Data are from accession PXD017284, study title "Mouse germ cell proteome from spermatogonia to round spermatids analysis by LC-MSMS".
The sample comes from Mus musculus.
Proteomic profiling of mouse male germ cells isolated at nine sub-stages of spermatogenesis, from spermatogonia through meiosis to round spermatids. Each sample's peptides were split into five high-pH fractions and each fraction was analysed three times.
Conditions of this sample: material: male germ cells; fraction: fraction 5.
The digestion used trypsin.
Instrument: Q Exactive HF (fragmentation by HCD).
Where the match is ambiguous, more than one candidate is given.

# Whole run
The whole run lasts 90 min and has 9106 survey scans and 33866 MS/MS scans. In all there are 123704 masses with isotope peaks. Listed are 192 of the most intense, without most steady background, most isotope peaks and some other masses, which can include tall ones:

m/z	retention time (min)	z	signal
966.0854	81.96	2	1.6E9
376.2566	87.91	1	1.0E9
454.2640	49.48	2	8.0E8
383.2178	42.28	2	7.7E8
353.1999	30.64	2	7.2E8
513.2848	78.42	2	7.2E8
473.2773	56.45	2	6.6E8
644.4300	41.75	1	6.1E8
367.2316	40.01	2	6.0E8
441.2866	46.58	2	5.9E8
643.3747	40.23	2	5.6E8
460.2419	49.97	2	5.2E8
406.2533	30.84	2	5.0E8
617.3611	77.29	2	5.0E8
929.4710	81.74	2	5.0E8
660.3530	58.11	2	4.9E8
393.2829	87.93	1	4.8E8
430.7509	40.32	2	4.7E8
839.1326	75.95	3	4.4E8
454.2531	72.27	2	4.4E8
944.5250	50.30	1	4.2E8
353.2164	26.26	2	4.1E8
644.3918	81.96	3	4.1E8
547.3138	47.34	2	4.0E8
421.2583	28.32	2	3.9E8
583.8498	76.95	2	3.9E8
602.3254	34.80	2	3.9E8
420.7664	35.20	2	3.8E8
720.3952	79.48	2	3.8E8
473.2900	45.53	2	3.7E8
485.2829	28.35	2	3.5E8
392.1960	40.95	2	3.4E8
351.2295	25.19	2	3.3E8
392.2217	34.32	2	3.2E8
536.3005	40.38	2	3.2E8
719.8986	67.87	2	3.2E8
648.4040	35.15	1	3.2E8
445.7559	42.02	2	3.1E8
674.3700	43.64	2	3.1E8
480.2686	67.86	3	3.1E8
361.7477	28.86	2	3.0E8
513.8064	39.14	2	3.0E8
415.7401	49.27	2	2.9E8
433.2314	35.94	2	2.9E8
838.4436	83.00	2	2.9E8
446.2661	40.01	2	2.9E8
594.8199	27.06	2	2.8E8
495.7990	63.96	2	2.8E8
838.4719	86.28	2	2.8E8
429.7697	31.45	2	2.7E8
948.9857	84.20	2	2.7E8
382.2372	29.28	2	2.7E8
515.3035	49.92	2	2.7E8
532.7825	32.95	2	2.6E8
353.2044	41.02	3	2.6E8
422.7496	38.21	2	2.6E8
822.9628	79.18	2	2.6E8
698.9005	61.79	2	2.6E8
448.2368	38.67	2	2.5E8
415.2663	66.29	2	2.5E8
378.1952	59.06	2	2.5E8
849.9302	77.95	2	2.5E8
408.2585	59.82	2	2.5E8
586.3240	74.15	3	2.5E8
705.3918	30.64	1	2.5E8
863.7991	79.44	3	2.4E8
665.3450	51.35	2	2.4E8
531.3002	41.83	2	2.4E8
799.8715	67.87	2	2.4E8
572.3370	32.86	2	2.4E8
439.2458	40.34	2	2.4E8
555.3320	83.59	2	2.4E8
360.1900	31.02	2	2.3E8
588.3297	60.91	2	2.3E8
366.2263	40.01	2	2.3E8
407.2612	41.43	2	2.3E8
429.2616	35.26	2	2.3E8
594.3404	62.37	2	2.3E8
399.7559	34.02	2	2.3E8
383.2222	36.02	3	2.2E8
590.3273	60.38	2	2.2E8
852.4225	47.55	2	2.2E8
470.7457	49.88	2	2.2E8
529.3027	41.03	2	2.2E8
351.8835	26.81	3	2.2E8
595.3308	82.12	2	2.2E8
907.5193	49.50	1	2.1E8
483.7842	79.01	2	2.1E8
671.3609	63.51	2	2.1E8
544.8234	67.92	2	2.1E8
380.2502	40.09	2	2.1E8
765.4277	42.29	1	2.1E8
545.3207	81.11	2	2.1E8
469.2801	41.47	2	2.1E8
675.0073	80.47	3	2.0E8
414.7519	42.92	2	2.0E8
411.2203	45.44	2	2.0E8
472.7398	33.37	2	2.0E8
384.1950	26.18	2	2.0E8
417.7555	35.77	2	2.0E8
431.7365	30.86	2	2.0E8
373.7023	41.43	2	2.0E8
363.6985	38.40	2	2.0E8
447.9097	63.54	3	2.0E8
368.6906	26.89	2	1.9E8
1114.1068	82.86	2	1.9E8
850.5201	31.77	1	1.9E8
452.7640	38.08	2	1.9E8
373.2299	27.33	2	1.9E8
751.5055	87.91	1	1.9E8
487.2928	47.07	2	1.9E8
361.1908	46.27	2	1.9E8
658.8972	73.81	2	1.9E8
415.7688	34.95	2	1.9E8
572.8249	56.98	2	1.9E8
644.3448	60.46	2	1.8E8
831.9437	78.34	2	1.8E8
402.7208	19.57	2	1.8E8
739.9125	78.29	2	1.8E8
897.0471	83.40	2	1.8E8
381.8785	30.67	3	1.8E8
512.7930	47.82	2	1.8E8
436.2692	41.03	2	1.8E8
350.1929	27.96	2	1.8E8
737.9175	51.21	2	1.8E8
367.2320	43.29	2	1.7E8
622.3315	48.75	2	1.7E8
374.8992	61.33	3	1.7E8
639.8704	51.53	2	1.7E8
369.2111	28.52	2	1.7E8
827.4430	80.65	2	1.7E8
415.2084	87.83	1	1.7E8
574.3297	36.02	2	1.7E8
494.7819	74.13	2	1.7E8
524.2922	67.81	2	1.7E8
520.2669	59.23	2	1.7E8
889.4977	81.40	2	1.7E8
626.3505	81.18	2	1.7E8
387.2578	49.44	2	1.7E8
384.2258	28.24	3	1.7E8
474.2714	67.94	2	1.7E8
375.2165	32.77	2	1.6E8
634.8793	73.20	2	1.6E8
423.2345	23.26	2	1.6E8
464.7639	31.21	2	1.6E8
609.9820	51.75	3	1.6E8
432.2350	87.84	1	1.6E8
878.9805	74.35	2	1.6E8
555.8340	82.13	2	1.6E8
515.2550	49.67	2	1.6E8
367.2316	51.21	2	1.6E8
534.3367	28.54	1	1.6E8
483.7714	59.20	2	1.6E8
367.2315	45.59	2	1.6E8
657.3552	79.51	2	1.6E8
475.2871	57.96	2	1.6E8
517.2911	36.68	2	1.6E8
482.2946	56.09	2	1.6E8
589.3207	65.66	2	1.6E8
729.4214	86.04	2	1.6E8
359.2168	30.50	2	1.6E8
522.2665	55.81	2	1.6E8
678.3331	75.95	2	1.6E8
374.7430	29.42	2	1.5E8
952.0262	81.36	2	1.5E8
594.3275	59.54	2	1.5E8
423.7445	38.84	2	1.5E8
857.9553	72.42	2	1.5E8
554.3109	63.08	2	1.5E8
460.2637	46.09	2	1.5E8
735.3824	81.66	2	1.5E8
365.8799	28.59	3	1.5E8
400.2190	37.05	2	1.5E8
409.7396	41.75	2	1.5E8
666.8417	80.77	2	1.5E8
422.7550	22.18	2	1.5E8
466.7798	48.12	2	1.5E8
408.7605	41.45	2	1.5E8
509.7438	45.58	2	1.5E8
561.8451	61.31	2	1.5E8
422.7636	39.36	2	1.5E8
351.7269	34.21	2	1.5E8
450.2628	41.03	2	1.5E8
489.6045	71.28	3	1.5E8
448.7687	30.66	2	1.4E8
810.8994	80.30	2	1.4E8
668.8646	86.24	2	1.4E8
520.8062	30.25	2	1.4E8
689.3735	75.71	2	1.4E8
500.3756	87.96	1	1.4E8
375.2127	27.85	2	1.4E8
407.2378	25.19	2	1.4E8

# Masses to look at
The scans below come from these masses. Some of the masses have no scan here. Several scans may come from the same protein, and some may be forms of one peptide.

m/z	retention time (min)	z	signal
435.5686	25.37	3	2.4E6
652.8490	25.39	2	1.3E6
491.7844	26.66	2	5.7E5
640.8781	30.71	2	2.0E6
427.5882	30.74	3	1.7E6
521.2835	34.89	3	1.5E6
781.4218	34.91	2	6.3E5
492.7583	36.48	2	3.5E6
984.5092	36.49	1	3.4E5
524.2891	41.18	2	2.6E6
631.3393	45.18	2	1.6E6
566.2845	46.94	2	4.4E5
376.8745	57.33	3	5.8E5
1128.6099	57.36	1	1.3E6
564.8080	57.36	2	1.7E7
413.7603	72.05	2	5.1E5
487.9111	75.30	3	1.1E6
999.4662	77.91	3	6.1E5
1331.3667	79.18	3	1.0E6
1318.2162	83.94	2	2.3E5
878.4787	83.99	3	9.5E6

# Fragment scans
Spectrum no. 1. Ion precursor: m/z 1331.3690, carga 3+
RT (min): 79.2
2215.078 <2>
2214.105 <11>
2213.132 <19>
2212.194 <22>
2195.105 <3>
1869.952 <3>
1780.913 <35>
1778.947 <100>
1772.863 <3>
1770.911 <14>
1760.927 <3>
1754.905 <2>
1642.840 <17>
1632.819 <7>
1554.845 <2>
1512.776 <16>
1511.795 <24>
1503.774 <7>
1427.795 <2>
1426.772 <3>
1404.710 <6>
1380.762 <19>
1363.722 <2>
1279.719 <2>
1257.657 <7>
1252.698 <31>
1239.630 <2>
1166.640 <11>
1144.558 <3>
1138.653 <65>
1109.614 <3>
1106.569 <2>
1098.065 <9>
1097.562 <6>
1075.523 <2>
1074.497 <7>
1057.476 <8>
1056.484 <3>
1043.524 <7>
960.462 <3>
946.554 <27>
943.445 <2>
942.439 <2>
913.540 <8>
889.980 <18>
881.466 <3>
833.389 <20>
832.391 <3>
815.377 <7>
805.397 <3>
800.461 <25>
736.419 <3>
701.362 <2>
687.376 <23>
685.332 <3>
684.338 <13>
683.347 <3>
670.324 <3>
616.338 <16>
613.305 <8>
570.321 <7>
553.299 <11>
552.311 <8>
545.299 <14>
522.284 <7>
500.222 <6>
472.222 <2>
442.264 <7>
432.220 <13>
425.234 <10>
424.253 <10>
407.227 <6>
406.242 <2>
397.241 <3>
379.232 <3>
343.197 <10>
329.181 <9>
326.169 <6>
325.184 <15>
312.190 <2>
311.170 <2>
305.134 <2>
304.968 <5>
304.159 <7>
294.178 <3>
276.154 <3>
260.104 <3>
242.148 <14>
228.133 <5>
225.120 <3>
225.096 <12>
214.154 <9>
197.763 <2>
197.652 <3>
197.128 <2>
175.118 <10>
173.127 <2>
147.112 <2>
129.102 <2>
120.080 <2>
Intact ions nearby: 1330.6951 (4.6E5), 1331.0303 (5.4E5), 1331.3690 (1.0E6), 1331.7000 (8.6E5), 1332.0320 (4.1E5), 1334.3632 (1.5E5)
Call: none found

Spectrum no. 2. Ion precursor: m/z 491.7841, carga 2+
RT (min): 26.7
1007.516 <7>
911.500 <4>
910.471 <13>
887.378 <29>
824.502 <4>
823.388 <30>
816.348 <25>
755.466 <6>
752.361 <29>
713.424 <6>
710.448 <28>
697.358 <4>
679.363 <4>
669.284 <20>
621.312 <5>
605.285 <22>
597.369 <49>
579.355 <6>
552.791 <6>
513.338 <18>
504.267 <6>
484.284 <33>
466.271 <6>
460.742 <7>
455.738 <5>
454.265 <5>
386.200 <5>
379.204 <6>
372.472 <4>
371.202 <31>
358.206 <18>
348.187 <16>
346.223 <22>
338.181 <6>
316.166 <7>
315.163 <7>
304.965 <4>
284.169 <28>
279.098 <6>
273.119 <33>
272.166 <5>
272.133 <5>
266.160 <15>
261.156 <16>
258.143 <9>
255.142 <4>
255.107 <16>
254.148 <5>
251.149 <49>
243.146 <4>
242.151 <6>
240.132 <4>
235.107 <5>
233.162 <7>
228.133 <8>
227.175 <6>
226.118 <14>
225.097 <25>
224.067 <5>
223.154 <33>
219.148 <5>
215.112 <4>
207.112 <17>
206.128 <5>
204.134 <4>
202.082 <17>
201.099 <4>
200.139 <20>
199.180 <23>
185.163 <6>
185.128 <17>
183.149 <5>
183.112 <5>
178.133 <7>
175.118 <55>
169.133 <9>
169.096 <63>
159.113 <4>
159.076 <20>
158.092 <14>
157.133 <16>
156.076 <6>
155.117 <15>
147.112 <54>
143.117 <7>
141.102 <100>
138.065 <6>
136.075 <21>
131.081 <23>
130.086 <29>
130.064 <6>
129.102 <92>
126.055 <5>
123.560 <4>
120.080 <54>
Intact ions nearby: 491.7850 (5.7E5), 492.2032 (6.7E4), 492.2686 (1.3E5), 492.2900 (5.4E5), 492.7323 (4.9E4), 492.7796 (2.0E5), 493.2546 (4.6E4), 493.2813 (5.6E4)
Call: ASNLLLSHK
Assignment confidence: very high
From: Serine/threonine-protein kinase VRK1 (Vrk1, Q80X41)
Ions assigned:
129.10 y1-H2O
147.11 y1
597.37 y5
273.12 b3
484.28 y4
371.20 y3
130.09 y1-NH3
710.45 y6
284.17 y2
131.08 a2
159.08 b2
358.21 a4
255.11 b3-H2O
266.16 y2-H2O
315.16 internal SNL
338.18 internal LSH
466.27 y4-H2O
579.36 y5-H2O
386.20 b4
824.50 y7

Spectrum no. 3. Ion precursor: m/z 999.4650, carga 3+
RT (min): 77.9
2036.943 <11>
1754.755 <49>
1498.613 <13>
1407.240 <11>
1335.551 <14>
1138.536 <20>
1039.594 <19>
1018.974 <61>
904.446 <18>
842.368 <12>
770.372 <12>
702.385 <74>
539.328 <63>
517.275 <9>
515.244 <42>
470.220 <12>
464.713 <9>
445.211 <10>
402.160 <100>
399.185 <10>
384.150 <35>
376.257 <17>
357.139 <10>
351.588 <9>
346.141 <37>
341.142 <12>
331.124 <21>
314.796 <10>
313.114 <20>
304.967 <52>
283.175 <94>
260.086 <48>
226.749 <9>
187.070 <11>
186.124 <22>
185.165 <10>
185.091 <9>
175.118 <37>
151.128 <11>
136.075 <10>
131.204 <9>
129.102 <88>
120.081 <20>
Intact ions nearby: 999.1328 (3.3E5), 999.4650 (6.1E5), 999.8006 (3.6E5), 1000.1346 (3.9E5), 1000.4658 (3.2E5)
Call: no confident match

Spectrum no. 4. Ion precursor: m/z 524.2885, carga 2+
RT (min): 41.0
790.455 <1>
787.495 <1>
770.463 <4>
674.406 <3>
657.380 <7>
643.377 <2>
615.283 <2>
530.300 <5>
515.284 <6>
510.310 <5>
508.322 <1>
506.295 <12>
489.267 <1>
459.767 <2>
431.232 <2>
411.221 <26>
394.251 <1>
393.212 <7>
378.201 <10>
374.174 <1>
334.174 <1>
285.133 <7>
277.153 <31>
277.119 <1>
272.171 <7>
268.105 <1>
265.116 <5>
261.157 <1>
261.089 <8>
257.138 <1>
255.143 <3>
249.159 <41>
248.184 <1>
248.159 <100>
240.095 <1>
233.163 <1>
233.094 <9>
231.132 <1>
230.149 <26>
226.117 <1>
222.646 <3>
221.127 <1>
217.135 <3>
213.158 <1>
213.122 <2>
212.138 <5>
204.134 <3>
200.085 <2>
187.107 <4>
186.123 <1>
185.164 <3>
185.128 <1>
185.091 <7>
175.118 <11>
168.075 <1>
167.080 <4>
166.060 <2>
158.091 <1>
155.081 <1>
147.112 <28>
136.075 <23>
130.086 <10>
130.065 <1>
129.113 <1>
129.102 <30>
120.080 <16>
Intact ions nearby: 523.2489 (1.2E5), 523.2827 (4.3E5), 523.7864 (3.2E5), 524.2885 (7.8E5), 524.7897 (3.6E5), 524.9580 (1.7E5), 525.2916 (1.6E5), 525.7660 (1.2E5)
Call: EMLFVRPR
Assignment confidence: very high
From: Protein Jade-3 (Jade3, Q6IE82)
Ions assigned:
120.08 imm(F)
175.12 y1
233.09 a2
261.09 b2
657.38 y5-NH3
272.17 y2
515.28 precursor-H2O++
510.31 y4-NH3
770.46 y6-NH3
255.14 y2-NH3
674.41 y5
459.77 y7++
394.25 y6++
158.09 y1-NH3
374.17 b3
787.50 y6
129.11 imm(R)

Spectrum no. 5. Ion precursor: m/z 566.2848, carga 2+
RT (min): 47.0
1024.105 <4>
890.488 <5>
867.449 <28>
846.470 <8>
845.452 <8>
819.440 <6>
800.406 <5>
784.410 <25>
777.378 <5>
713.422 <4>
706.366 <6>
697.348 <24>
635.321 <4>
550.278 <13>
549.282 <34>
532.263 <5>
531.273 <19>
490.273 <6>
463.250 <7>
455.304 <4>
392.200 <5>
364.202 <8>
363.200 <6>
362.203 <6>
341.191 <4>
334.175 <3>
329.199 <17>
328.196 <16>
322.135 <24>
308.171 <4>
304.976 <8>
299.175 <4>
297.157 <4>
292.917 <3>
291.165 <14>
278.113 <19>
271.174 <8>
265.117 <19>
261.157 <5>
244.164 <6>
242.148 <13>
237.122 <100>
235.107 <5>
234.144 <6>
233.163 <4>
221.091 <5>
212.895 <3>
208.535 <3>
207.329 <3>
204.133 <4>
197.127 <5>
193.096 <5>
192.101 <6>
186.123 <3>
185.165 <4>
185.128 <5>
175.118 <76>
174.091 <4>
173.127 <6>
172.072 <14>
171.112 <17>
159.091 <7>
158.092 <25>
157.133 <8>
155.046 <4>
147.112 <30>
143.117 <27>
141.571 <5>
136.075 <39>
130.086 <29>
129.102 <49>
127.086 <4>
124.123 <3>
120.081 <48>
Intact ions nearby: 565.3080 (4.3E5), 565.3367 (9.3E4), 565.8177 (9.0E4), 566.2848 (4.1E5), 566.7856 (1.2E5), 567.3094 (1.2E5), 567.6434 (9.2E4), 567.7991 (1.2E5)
Call: TYGIFSTASGK
Assignment confidence: very high
From: Breast cancer type 2 susceptibility protein homolog (Brca2, P97929)
Ions assigned:
237.12 a2
129.10 y1-H2O
120.08 imm(F)
136.08 imm(Y)
147.11 y1
130.09 y1-NH3
867.45 y9
143.12 internal GI-CO
322.14 b3
697.35 y7
265.12 b2
171.11 internal GI
291.17 y3
550.28 y6
463.25 y5
362.20 y4
235.11 internal FS
532.26 y6-H2O
261.16 internal IF
193.10 internal YG-CO
221.09 internal YG
233.16 internal IF-CO
204.13 y2
334.18 internal YGI
186.12 y2-H2O

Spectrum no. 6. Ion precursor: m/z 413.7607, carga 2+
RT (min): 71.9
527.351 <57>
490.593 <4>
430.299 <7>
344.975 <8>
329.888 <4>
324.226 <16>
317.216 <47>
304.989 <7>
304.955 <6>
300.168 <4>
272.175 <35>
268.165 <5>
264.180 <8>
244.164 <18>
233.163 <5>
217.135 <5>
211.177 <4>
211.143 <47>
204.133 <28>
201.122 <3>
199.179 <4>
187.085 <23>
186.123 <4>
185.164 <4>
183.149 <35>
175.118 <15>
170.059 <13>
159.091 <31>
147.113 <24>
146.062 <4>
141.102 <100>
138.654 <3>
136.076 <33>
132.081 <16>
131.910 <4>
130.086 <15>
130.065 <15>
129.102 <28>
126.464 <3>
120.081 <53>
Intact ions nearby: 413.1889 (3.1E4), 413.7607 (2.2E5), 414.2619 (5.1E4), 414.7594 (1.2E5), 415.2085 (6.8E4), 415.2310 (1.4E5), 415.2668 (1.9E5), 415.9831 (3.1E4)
Call: LWPLLGK
Assignment confidence: very high
From: Serine/threonine-protein kinase 11-interacting protein (Stk11ip, Q3TAA7)
Ions assigned:
527.35 y5
317.22 y3
272.18 a2
159.09 imm(W)
204.13 y2
129.10 y1-H2O
147.11 y1
324.23 internal PLL
130.09 y1-NH3
264.18 y5++
430.30 y4
300.17 b2
186.12 y2-H2O

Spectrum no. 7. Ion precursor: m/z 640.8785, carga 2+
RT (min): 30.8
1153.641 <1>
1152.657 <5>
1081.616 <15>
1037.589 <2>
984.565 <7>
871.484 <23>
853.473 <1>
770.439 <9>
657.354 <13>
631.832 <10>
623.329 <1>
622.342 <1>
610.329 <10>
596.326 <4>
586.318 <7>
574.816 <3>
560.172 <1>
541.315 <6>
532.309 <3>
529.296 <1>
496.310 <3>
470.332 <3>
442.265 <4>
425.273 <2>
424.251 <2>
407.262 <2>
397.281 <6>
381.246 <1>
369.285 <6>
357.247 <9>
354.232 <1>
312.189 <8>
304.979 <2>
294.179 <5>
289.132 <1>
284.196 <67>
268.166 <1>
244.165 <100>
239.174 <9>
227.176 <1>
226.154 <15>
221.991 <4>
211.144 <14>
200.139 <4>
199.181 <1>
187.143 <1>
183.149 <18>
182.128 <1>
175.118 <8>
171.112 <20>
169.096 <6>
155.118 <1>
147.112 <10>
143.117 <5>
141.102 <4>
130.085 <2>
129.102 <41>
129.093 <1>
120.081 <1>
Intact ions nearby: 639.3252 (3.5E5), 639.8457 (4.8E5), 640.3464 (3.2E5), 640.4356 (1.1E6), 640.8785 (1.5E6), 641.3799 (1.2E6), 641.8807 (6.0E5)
Call: KAPLTLAGSPTPK
Assignment confidence: very high
From: Protein Wiz (Wiz, O88286)
Ions assigned:
244.17 y2
129.10 y1-H2O
871.48 y9
183.15 internal PL-CO
1081.62 y11
226.15 y2-H2O
211.14 internal PL
657.35 y7
147.11 y1
770.44 y8
312.19 internal PLT
586.32 y6
984.57 y10
169.10 internal AP
541.32 y11++
1152.66 y12
294.18 internal PLT-H2O
442.27 y4
200.14 b2
141.10 internal AP-CO
532.31 y11-H2O++
496.31 internal PLTLA
425.27 internal PLTL
130.09 y1-NH3
1037.59 b11
424.25 y4-H2O
182.13 b2-H2O
529.30 y5
853.47 y9-H2O

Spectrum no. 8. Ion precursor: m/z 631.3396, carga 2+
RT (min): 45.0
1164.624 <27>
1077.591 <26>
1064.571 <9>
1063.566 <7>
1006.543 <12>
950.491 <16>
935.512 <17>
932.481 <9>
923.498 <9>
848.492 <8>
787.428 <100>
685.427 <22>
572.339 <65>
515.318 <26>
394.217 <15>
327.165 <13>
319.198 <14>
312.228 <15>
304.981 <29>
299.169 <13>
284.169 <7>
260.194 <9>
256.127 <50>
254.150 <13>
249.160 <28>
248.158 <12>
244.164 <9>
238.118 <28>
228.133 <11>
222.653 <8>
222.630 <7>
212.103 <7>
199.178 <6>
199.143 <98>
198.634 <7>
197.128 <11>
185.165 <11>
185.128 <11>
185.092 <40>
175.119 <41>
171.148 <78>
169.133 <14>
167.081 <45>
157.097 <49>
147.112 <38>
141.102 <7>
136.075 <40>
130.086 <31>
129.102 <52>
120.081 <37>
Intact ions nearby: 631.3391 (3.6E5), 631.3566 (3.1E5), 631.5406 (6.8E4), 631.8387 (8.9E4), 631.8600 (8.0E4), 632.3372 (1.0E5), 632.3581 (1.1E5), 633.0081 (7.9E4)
Call: PSAASYLGPVATK
Assignment confidence: very high
From: Protein Wiz (Wiz, O88286)
Ions assigned:
572.34 y6
129.10 y1-H2O
256.13 b3
157.10 a2
167.08 b2-H2O
136.08 imm(Y)
185.09 b2
147.11 y1
130.09 y1-NH3
238.12 b3-H2O
1164.62 y12
1077.59 y11
515.32 y5
685.43 y7
935.51 y9
169.13 internal PV-CO
319.20 y3
327.17 b4
299.17 a4
254.15 internal GPV
248.16 y2
228.13 a3
197.13 internal PV
848.49 y8

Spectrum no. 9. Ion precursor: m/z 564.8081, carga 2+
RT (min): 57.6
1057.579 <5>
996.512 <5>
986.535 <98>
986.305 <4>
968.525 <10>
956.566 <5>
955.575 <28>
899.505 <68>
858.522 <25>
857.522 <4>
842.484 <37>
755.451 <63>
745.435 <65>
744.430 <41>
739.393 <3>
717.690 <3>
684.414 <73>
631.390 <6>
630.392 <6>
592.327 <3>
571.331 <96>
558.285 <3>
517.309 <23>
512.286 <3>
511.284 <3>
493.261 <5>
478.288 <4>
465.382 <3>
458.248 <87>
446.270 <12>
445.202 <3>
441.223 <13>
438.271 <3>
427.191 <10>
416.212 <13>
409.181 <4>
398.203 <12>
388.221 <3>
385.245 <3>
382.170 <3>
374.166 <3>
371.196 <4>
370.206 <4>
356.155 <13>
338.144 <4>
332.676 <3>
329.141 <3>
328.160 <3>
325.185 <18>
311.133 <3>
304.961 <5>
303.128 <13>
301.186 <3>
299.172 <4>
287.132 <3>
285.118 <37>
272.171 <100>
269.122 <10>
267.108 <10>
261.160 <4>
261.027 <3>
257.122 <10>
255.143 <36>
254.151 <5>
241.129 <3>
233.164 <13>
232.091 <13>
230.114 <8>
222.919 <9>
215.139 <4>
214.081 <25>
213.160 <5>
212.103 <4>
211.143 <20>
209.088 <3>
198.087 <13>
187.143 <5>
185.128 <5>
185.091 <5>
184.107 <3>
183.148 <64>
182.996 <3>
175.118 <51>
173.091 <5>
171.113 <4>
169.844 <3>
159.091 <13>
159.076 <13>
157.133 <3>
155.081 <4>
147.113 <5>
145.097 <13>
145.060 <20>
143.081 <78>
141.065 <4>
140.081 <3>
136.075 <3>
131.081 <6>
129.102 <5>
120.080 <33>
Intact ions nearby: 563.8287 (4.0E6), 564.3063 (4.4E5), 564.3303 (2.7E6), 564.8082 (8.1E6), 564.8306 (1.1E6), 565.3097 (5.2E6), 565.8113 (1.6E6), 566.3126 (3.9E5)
Call: AASGSALLWPR
Assignment confidence: very high
From: Isoamyl acetate-hydrolyzing esterase 1 homolog (Iah1, Q9DB29)
Ions assigned:
272.17 y2
986.54 y9
571.33 y4
458.25 y3
143.08 b2
684.41 y5
899.51 y8
755.45 y6
175.12 y1
842.48 y7
255.14 y2-NH3
214.08 internal SGS-H2O
145.06 internal SG
303.13 internal ASGS
232.09 internal SGS
441.22 y3-NH3
159.08 internal AS
356.16 b5-H2O
159.09 imm(W)
968.53 y9-H2O
269.12 b4-H2O
427.19 b6-H2O
230.11 b3
131.08 internal AS-CO
185.13 internal AL
1057.58 y10
212.10 b3-H2O
141.07 internal AS-H2O
374.17 b5
445.20 b6
157.13 internal AL-CO
287.13 b4
558.29 b7
385.25 internal SALL

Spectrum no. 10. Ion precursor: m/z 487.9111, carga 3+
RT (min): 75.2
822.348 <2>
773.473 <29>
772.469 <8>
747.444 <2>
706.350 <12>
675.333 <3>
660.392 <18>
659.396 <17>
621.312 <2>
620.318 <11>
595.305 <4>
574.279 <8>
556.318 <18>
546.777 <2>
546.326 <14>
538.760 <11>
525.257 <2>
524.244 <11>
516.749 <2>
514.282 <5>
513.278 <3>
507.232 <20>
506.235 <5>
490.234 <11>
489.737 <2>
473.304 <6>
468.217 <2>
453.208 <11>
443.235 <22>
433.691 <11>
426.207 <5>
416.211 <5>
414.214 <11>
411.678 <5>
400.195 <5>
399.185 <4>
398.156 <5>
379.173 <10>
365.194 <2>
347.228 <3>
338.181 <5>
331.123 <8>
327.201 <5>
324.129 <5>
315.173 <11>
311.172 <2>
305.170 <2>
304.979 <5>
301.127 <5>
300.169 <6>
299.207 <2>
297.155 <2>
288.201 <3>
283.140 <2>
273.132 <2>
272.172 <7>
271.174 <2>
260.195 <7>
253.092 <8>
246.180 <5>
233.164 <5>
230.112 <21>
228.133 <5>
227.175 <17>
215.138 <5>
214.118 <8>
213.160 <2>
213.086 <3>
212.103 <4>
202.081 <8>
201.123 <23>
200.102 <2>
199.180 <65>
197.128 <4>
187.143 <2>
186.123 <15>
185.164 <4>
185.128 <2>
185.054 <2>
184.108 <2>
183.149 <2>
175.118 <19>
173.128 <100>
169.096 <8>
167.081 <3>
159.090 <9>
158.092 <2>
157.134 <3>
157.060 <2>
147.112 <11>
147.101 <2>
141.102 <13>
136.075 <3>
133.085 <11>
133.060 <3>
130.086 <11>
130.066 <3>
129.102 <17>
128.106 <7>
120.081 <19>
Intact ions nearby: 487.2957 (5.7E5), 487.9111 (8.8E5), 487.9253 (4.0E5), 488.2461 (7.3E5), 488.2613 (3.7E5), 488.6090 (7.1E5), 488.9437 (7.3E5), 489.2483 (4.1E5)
Call: unknown

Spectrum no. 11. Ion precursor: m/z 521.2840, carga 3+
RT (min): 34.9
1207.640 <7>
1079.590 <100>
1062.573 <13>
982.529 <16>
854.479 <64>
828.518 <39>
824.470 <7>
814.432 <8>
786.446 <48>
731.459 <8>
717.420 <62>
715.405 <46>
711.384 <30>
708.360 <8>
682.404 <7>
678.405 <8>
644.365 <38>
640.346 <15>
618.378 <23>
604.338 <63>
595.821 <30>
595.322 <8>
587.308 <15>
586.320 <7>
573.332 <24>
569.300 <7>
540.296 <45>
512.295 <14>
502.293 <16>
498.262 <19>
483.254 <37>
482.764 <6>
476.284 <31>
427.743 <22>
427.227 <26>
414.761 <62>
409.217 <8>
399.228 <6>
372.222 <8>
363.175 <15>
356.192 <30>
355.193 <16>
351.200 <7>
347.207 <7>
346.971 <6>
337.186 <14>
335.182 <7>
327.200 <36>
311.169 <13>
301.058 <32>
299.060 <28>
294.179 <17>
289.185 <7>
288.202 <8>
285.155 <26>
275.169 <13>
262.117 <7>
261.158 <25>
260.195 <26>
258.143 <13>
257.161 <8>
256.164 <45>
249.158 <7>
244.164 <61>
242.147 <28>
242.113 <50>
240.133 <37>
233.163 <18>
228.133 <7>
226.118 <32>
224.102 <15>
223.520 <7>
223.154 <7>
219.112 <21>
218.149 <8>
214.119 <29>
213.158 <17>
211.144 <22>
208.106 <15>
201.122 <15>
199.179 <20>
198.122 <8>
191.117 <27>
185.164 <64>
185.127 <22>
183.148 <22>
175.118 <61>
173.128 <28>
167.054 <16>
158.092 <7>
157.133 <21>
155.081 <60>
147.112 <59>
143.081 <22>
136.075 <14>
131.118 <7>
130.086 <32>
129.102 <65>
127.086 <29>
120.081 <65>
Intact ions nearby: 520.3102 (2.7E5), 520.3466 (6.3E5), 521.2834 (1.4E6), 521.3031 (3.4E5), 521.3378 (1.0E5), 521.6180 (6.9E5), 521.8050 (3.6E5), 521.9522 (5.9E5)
Call: PGSLQPQHLQSTIR
Assignment confidence: very high
From: Bromodomain adjacent to zinc finger domain protein 2A (Baz2a, Q91YE5)
Ions assigned:
1079.59 y9
854.48 y7
604.34 y5
717.42 y6
175.12 y1
155.08 b2
242.11 b3
540.30 y9++
483.25 b5
240.13 internal GSL-H2O
327.20 a4
476.28 y4
595.82 y10-NH3++
127.09 a2
214.12 a3
427.74 y7++
982.53 y8
355.19 b4
363.18 internal PQH
224.10 b3-H2O
587.31 b11++
337.19 b4-H2O
258.14 internal GSL
1062.57 y9-NH3
372.22 y3-NH3
708.36 b7
595.32 y10-H2O++
288.20 y2
1207.64 y10
158.09 y1-NH3
586.32 y5-H2O
482.76 y8-H2O++

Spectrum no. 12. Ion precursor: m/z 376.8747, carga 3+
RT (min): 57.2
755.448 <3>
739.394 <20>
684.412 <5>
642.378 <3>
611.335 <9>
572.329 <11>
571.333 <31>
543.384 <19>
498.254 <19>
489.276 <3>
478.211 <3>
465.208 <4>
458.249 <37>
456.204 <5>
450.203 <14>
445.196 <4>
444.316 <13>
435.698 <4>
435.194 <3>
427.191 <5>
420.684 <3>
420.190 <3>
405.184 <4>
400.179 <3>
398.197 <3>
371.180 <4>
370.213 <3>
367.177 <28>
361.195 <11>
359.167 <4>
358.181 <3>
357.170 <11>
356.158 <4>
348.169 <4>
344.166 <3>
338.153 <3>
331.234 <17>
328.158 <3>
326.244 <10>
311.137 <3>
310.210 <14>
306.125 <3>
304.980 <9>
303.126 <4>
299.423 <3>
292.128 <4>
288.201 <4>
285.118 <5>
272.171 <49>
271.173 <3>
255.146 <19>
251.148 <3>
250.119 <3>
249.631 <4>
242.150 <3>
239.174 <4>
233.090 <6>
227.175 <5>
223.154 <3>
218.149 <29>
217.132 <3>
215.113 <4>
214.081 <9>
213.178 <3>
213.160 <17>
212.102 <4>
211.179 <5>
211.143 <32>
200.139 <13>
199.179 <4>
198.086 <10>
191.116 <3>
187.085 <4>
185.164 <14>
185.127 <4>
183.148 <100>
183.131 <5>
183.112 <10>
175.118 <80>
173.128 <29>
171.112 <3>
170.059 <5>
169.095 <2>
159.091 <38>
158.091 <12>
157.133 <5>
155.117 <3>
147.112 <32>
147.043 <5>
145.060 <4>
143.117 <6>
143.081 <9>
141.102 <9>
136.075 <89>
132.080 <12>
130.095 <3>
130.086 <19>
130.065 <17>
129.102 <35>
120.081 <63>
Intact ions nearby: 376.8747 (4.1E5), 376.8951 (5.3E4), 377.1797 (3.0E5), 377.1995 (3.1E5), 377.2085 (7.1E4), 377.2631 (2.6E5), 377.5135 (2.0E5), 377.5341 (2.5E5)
Same neutral mass as scan 9, at another charge and at about the same time. The peaks in common include scan 9's b2, b6, y1, y2, y3, y4, y5 and y6.
Call: AASGSALLWPR
Assignment confidence: very high
From: Isoamyl acetate-hydrolyzing esterase 1 homolog (Iah1, Q9DB29)
Ions assigned:
175.12 y1
272.17 y2
159.09 imm(W)
458.25 y3
571.33 y4
255.15 y2-NH3
158.09 y1-NH3
143.08 b2
684.41 y5
427.19 b6-H2O
356.16 b5-H2O
212.10 b3-H2O
303.13 internal ASGS
445.20 b6
755.45 y6

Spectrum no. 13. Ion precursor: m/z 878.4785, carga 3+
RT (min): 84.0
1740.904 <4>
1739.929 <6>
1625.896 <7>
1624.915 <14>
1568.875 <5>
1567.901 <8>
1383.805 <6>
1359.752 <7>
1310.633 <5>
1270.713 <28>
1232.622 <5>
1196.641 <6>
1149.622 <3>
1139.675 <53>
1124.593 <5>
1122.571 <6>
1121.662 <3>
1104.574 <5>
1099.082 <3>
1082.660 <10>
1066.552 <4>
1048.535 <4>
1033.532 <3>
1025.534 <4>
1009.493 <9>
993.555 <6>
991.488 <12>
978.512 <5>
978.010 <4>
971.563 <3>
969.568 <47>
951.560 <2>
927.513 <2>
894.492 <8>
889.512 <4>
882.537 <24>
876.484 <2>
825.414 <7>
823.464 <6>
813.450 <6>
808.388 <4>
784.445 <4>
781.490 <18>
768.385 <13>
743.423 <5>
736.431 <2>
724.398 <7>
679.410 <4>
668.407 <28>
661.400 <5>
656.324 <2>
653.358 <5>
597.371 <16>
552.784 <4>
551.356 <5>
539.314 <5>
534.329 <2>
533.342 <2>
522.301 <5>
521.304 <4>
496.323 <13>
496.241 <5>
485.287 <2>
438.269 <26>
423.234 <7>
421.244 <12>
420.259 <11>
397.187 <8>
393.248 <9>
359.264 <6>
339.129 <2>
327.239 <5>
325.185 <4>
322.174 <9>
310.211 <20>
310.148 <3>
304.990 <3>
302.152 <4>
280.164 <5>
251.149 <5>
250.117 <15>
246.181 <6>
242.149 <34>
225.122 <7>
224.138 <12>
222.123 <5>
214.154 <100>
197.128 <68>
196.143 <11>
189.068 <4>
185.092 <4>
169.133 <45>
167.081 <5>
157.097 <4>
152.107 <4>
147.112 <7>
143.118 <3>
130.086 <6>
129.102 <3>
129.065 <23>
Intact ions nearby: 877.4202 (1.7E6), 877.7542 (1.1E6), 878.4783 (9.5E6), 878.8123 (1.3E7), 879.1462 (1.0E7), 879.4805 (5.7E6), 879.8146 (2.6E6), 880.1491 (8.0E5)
Call: QIPVLQTNN(+0.98)GPSLMGLSTIATHLVK
Assignment confidence: low
From: Eukaryotic translation elongation factor 1 epsilon-1 (Eef1e1, Q9D1M4), if the peptide is right
Ions assigned:
214.15 a2
197.13 internal PV
1139.68 y11
969.57 y9
169.13 internal PV-CO
242.15 b2
1270.71 y12
668.41 y6
438.27 b4
882.54 y8
310.21 internal IPV
781.49 y7
597.37 y5
1624.92 y16
496.32 y4
224.14 b2-H2O
421.24 b4-NH3
420.26 b4-H2O
1082.66 y10
322.17 b3-NH3
894.49 b8
225.12 b2-NH3
147.11 y1
423.23 internal IATH
1196.64 y23++
359.26 y3
246.18 y2
1383.81 y13
1739.93 y17
130.09 y1-NH3
251.15 internal HL
661.40 b6-H2O
653.36 internal PVLQTN
978.51 y19++ iso1
1232.62 b12-H2O
539.31 internal PVLQT
167.08 internal PS-H2O
551.36 b5
784.45 y15++
157.10 internal PS-CO
185.09 internal PS
1048.54 b10-H2O
1066.55 b10
978.01 y19++
679.41 b6
189.07 internal MG
302.15 internal LMG
1033.53 y20-NH3++
1121.66 y11-H2O
310.15 internal ATH
129.10 y1-H2O
485.29 y9++
951.56 y9-H2O
876.48 b8-H2O
533.34 b5-H2O
534.33 b5-NH3

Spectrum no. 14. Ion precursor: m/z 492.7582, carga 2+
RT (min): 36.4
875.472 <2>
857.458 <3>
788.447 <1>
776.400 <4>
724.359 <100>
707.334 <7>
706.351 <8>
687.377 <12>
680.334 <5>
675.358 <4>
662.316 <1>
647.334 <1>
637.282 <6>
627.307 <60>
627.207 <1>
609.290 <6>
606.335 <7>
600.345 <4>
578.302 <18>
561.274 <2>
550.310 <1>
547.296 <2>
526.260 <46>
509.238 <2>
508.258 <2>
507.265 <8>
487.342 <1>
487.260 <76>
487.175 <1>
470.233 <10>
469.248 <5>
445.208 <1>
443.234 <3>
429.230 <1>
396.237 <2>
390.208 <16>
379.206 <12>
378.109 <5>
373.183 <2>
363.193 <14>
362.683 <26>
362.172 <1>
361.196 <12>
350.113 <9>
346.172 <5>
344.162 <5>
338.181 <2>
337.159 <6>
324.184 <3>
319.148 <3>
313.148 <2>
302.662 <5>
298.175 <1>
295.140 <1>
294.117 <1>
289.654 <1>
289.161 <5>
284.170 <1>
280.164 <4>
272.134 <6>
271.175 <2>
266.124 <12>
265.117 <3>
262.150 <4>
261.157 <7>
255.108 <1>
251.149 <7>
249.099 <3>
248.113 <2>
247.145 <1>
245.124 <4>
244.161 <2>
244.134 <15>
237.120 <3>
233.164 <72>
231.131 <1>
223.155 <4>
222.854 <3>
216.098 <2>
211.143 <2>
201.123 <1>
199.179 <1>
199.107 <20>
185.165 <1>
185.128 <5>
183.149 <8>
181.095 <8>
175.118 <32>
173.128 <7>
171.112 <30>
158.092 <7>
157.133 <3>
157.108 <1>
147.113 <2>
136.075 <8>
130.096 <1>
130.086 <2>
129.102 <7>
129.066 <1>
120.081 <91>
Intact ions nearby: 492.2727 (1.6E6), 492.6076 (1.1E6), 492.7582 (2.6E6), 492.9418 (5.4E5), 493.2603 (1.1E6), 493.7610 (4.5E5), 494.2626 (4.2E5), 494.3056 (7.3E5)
Call: FIPTYTSR
Assignment confidence: very high
From: PAN2-PAN3 deadenylation complex catalytic subunit Pan2 (Pan2, Q8BGF7)
Ions assigned:
724.36 y6
120.08 imm(F)
233.16 a2
627.31 y5
526.26 y4
175.12 y1
171.11 internal PT-CO
362.68 y6++
199.11 internal PT
363.19 y3
183.15 internal IP-CO
136.08 imm(Y)
706.35 y6-H2O
181.10 internal PT-H2O
707.33 y6-NH3
158.09 y1-NH3
261.16 b2
609.29 y5-H2O
344.16 internal PTY-H2O
346.17 y3-NH3
262.15 y2
245.12 y2-NH3
265.12 internal TY
237.12 internal TY-CO
509.24 y4-NH3
211.14 internal IP
362.17 internal PTY
157.11 y1-H2O

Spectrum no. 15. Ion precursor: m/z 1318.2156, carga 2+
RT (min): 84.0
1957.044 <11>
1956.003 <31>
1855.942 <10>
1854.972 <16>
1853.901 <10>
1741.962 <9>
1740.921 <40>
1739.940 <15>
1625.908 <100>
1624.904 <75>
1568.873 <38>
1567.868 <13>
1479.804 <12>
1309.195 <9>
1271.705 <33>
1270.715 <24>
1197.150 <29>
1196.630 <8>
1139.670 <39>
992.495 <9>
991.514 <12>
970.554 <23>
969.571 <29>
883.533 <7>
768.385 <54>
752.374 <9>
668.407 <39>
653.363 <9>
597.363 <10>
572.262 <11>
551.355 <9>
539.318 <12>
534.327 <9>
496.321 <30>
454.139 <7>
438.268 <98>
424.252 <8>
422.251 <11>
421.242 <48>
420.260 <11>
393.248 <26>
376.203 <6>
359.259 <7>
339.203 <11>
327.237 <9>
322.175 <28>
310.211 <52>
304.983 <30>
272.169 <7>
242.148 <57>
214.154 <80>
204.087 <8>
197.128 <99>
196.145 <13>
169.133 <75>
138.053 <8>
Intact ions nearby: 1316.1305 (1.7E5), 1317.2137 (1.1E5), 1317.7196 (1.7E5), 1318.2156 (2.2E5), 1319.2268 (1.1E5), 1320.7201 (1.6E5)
Call: QIPVLQTNN(+0.98)GPSLMGLSTIATHLVK selected as M+2
Assignment confidence: high
From: Eukaryotic translation elongation factor 1 epsilon-1 (Eef1e1, Q9D1M4)
Ions assigned:
1625.91 y16 iso1
197.13 internal PV
438.27 b4
214.15 a2
1624.90 y16
169.13 internal PV-CO
242.15 b2
310.21 internal IPV
421.24 b4-NH3
668.41 y6
1139.67 y11
1568.87 y15 iso1
496.32 y4
969.57 y9
322.18 b3-NH3
1270.72 y12
1739.94 y17
1567.87 y15
539.32 internal PVLQT
991.51 b9-H2O
420.26 b4-H2O
339.20 b3
597.36 y5
534.33 b5-NH3
551.36 b5
992.50 b9-NH3
1196.63 y23++
359.26 y3

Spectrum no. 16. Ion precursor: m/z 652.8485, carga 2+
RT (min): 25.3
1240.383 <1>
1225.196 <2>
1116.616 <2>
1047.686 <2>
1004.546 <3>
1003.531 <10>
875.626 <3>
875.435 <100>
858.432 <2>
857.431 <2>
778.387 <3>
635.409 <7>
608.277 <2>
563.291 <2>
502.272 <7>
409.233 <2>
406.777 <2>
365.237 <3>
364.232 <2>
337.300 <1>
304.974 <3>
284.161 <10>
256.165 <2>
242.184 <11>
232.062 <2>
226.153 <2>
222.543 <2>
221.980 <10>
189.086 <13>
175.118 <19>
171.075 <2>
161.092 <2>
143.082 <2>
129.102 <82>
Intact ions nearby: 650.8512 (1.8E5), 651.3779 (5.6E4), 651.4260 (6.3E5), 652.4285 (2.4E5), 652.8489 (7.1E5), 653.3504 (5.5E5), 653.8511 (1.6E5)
Call: STIKPSQMSVAR
Assignment confidence: very high
From: PAN2-PAN3 deadenylation complex catalytic subunit Pan2 (Pan2, Q8BGF7)
Ions assigned:
875.44 y8
175.12 y1
189.09 b2
242.18 internal IK
1003.53 y9
284.16 b3-H2O
502.27 y9++
778.39 y7
226.15 internal KP
161.09 a2
857.43 y8-H2O
1116.62 y10
563.29 y5
171.08 b2-H2O

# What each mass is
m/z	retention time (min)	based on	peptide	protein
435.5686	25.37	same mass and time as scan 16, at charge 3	STIKPSQMSVAR	Pan2
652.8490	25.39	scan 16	STIKPSQMSVAR	Pan2
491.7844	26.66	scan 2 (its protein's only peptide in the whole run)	ASNLLLSHK	Vrk1 (rests on one peptide)
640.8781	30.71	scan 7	KAPLTLAGSPTPK	Wiz
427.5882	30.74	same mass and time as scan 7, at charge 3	KAPLTLAGSPTPK	Wiz
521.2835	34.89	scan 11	PGSLQPQHLQSTIR	Baz2a
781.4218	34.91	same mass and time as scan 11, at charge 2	PGSLQPQHLQSTIR	Baz2a
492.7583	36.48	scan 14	FIPTYTSR	Pan2
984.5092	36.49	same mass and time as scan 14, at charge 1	FIPTYTSR	Pan2
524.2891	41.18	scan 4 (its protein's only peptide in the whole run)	EMLFVRPR	Jade3 (rests on one peptide)
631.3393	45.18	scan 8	PSAASYLGPVATK	Wiz
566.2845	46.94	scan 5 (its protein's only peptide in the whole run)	TYGIFSTASGK	Brca2 (rests on one peptide)
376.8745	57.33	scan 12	AASGSALLWPR	Iah1
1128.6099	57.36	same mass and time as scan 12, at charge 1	AASGSALLWPR	Iah1
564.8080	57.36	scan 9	AASGSALLWPR	Iah1
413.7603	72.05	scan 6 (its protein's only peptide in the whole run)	LWPLLGK	Stk11ip (rests on one peptide)
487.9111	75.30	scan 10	not assigned	-
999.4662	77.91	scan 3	not assigned	-
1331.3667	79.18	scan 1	not assigned	-
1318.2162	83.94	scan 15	QIPVLQTNN(+0.98)GPSLMGLSTIATHLVK selected as M+2	Eef1e1
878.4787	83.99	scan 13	QIPVLQTNN(+0.98)GPSLMGLSTIATHLVK (uncertain)	Eef1e1, if the peptide is right

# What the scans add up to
- Scans 7 and 8: 2 peptides of Protein Wiz (Wiz, O88286). These scans cover residues 1021-1033 and 1377-1389 of its 1684 residues.
- Scans 14 and 16: 2 peptides of PAN2-PAN3 deadenylation complex catalytic subunit Pan2 (Pan2, Q8BGF7). These scans cover residues 292-299 and 997-1008 of its 1200 residues.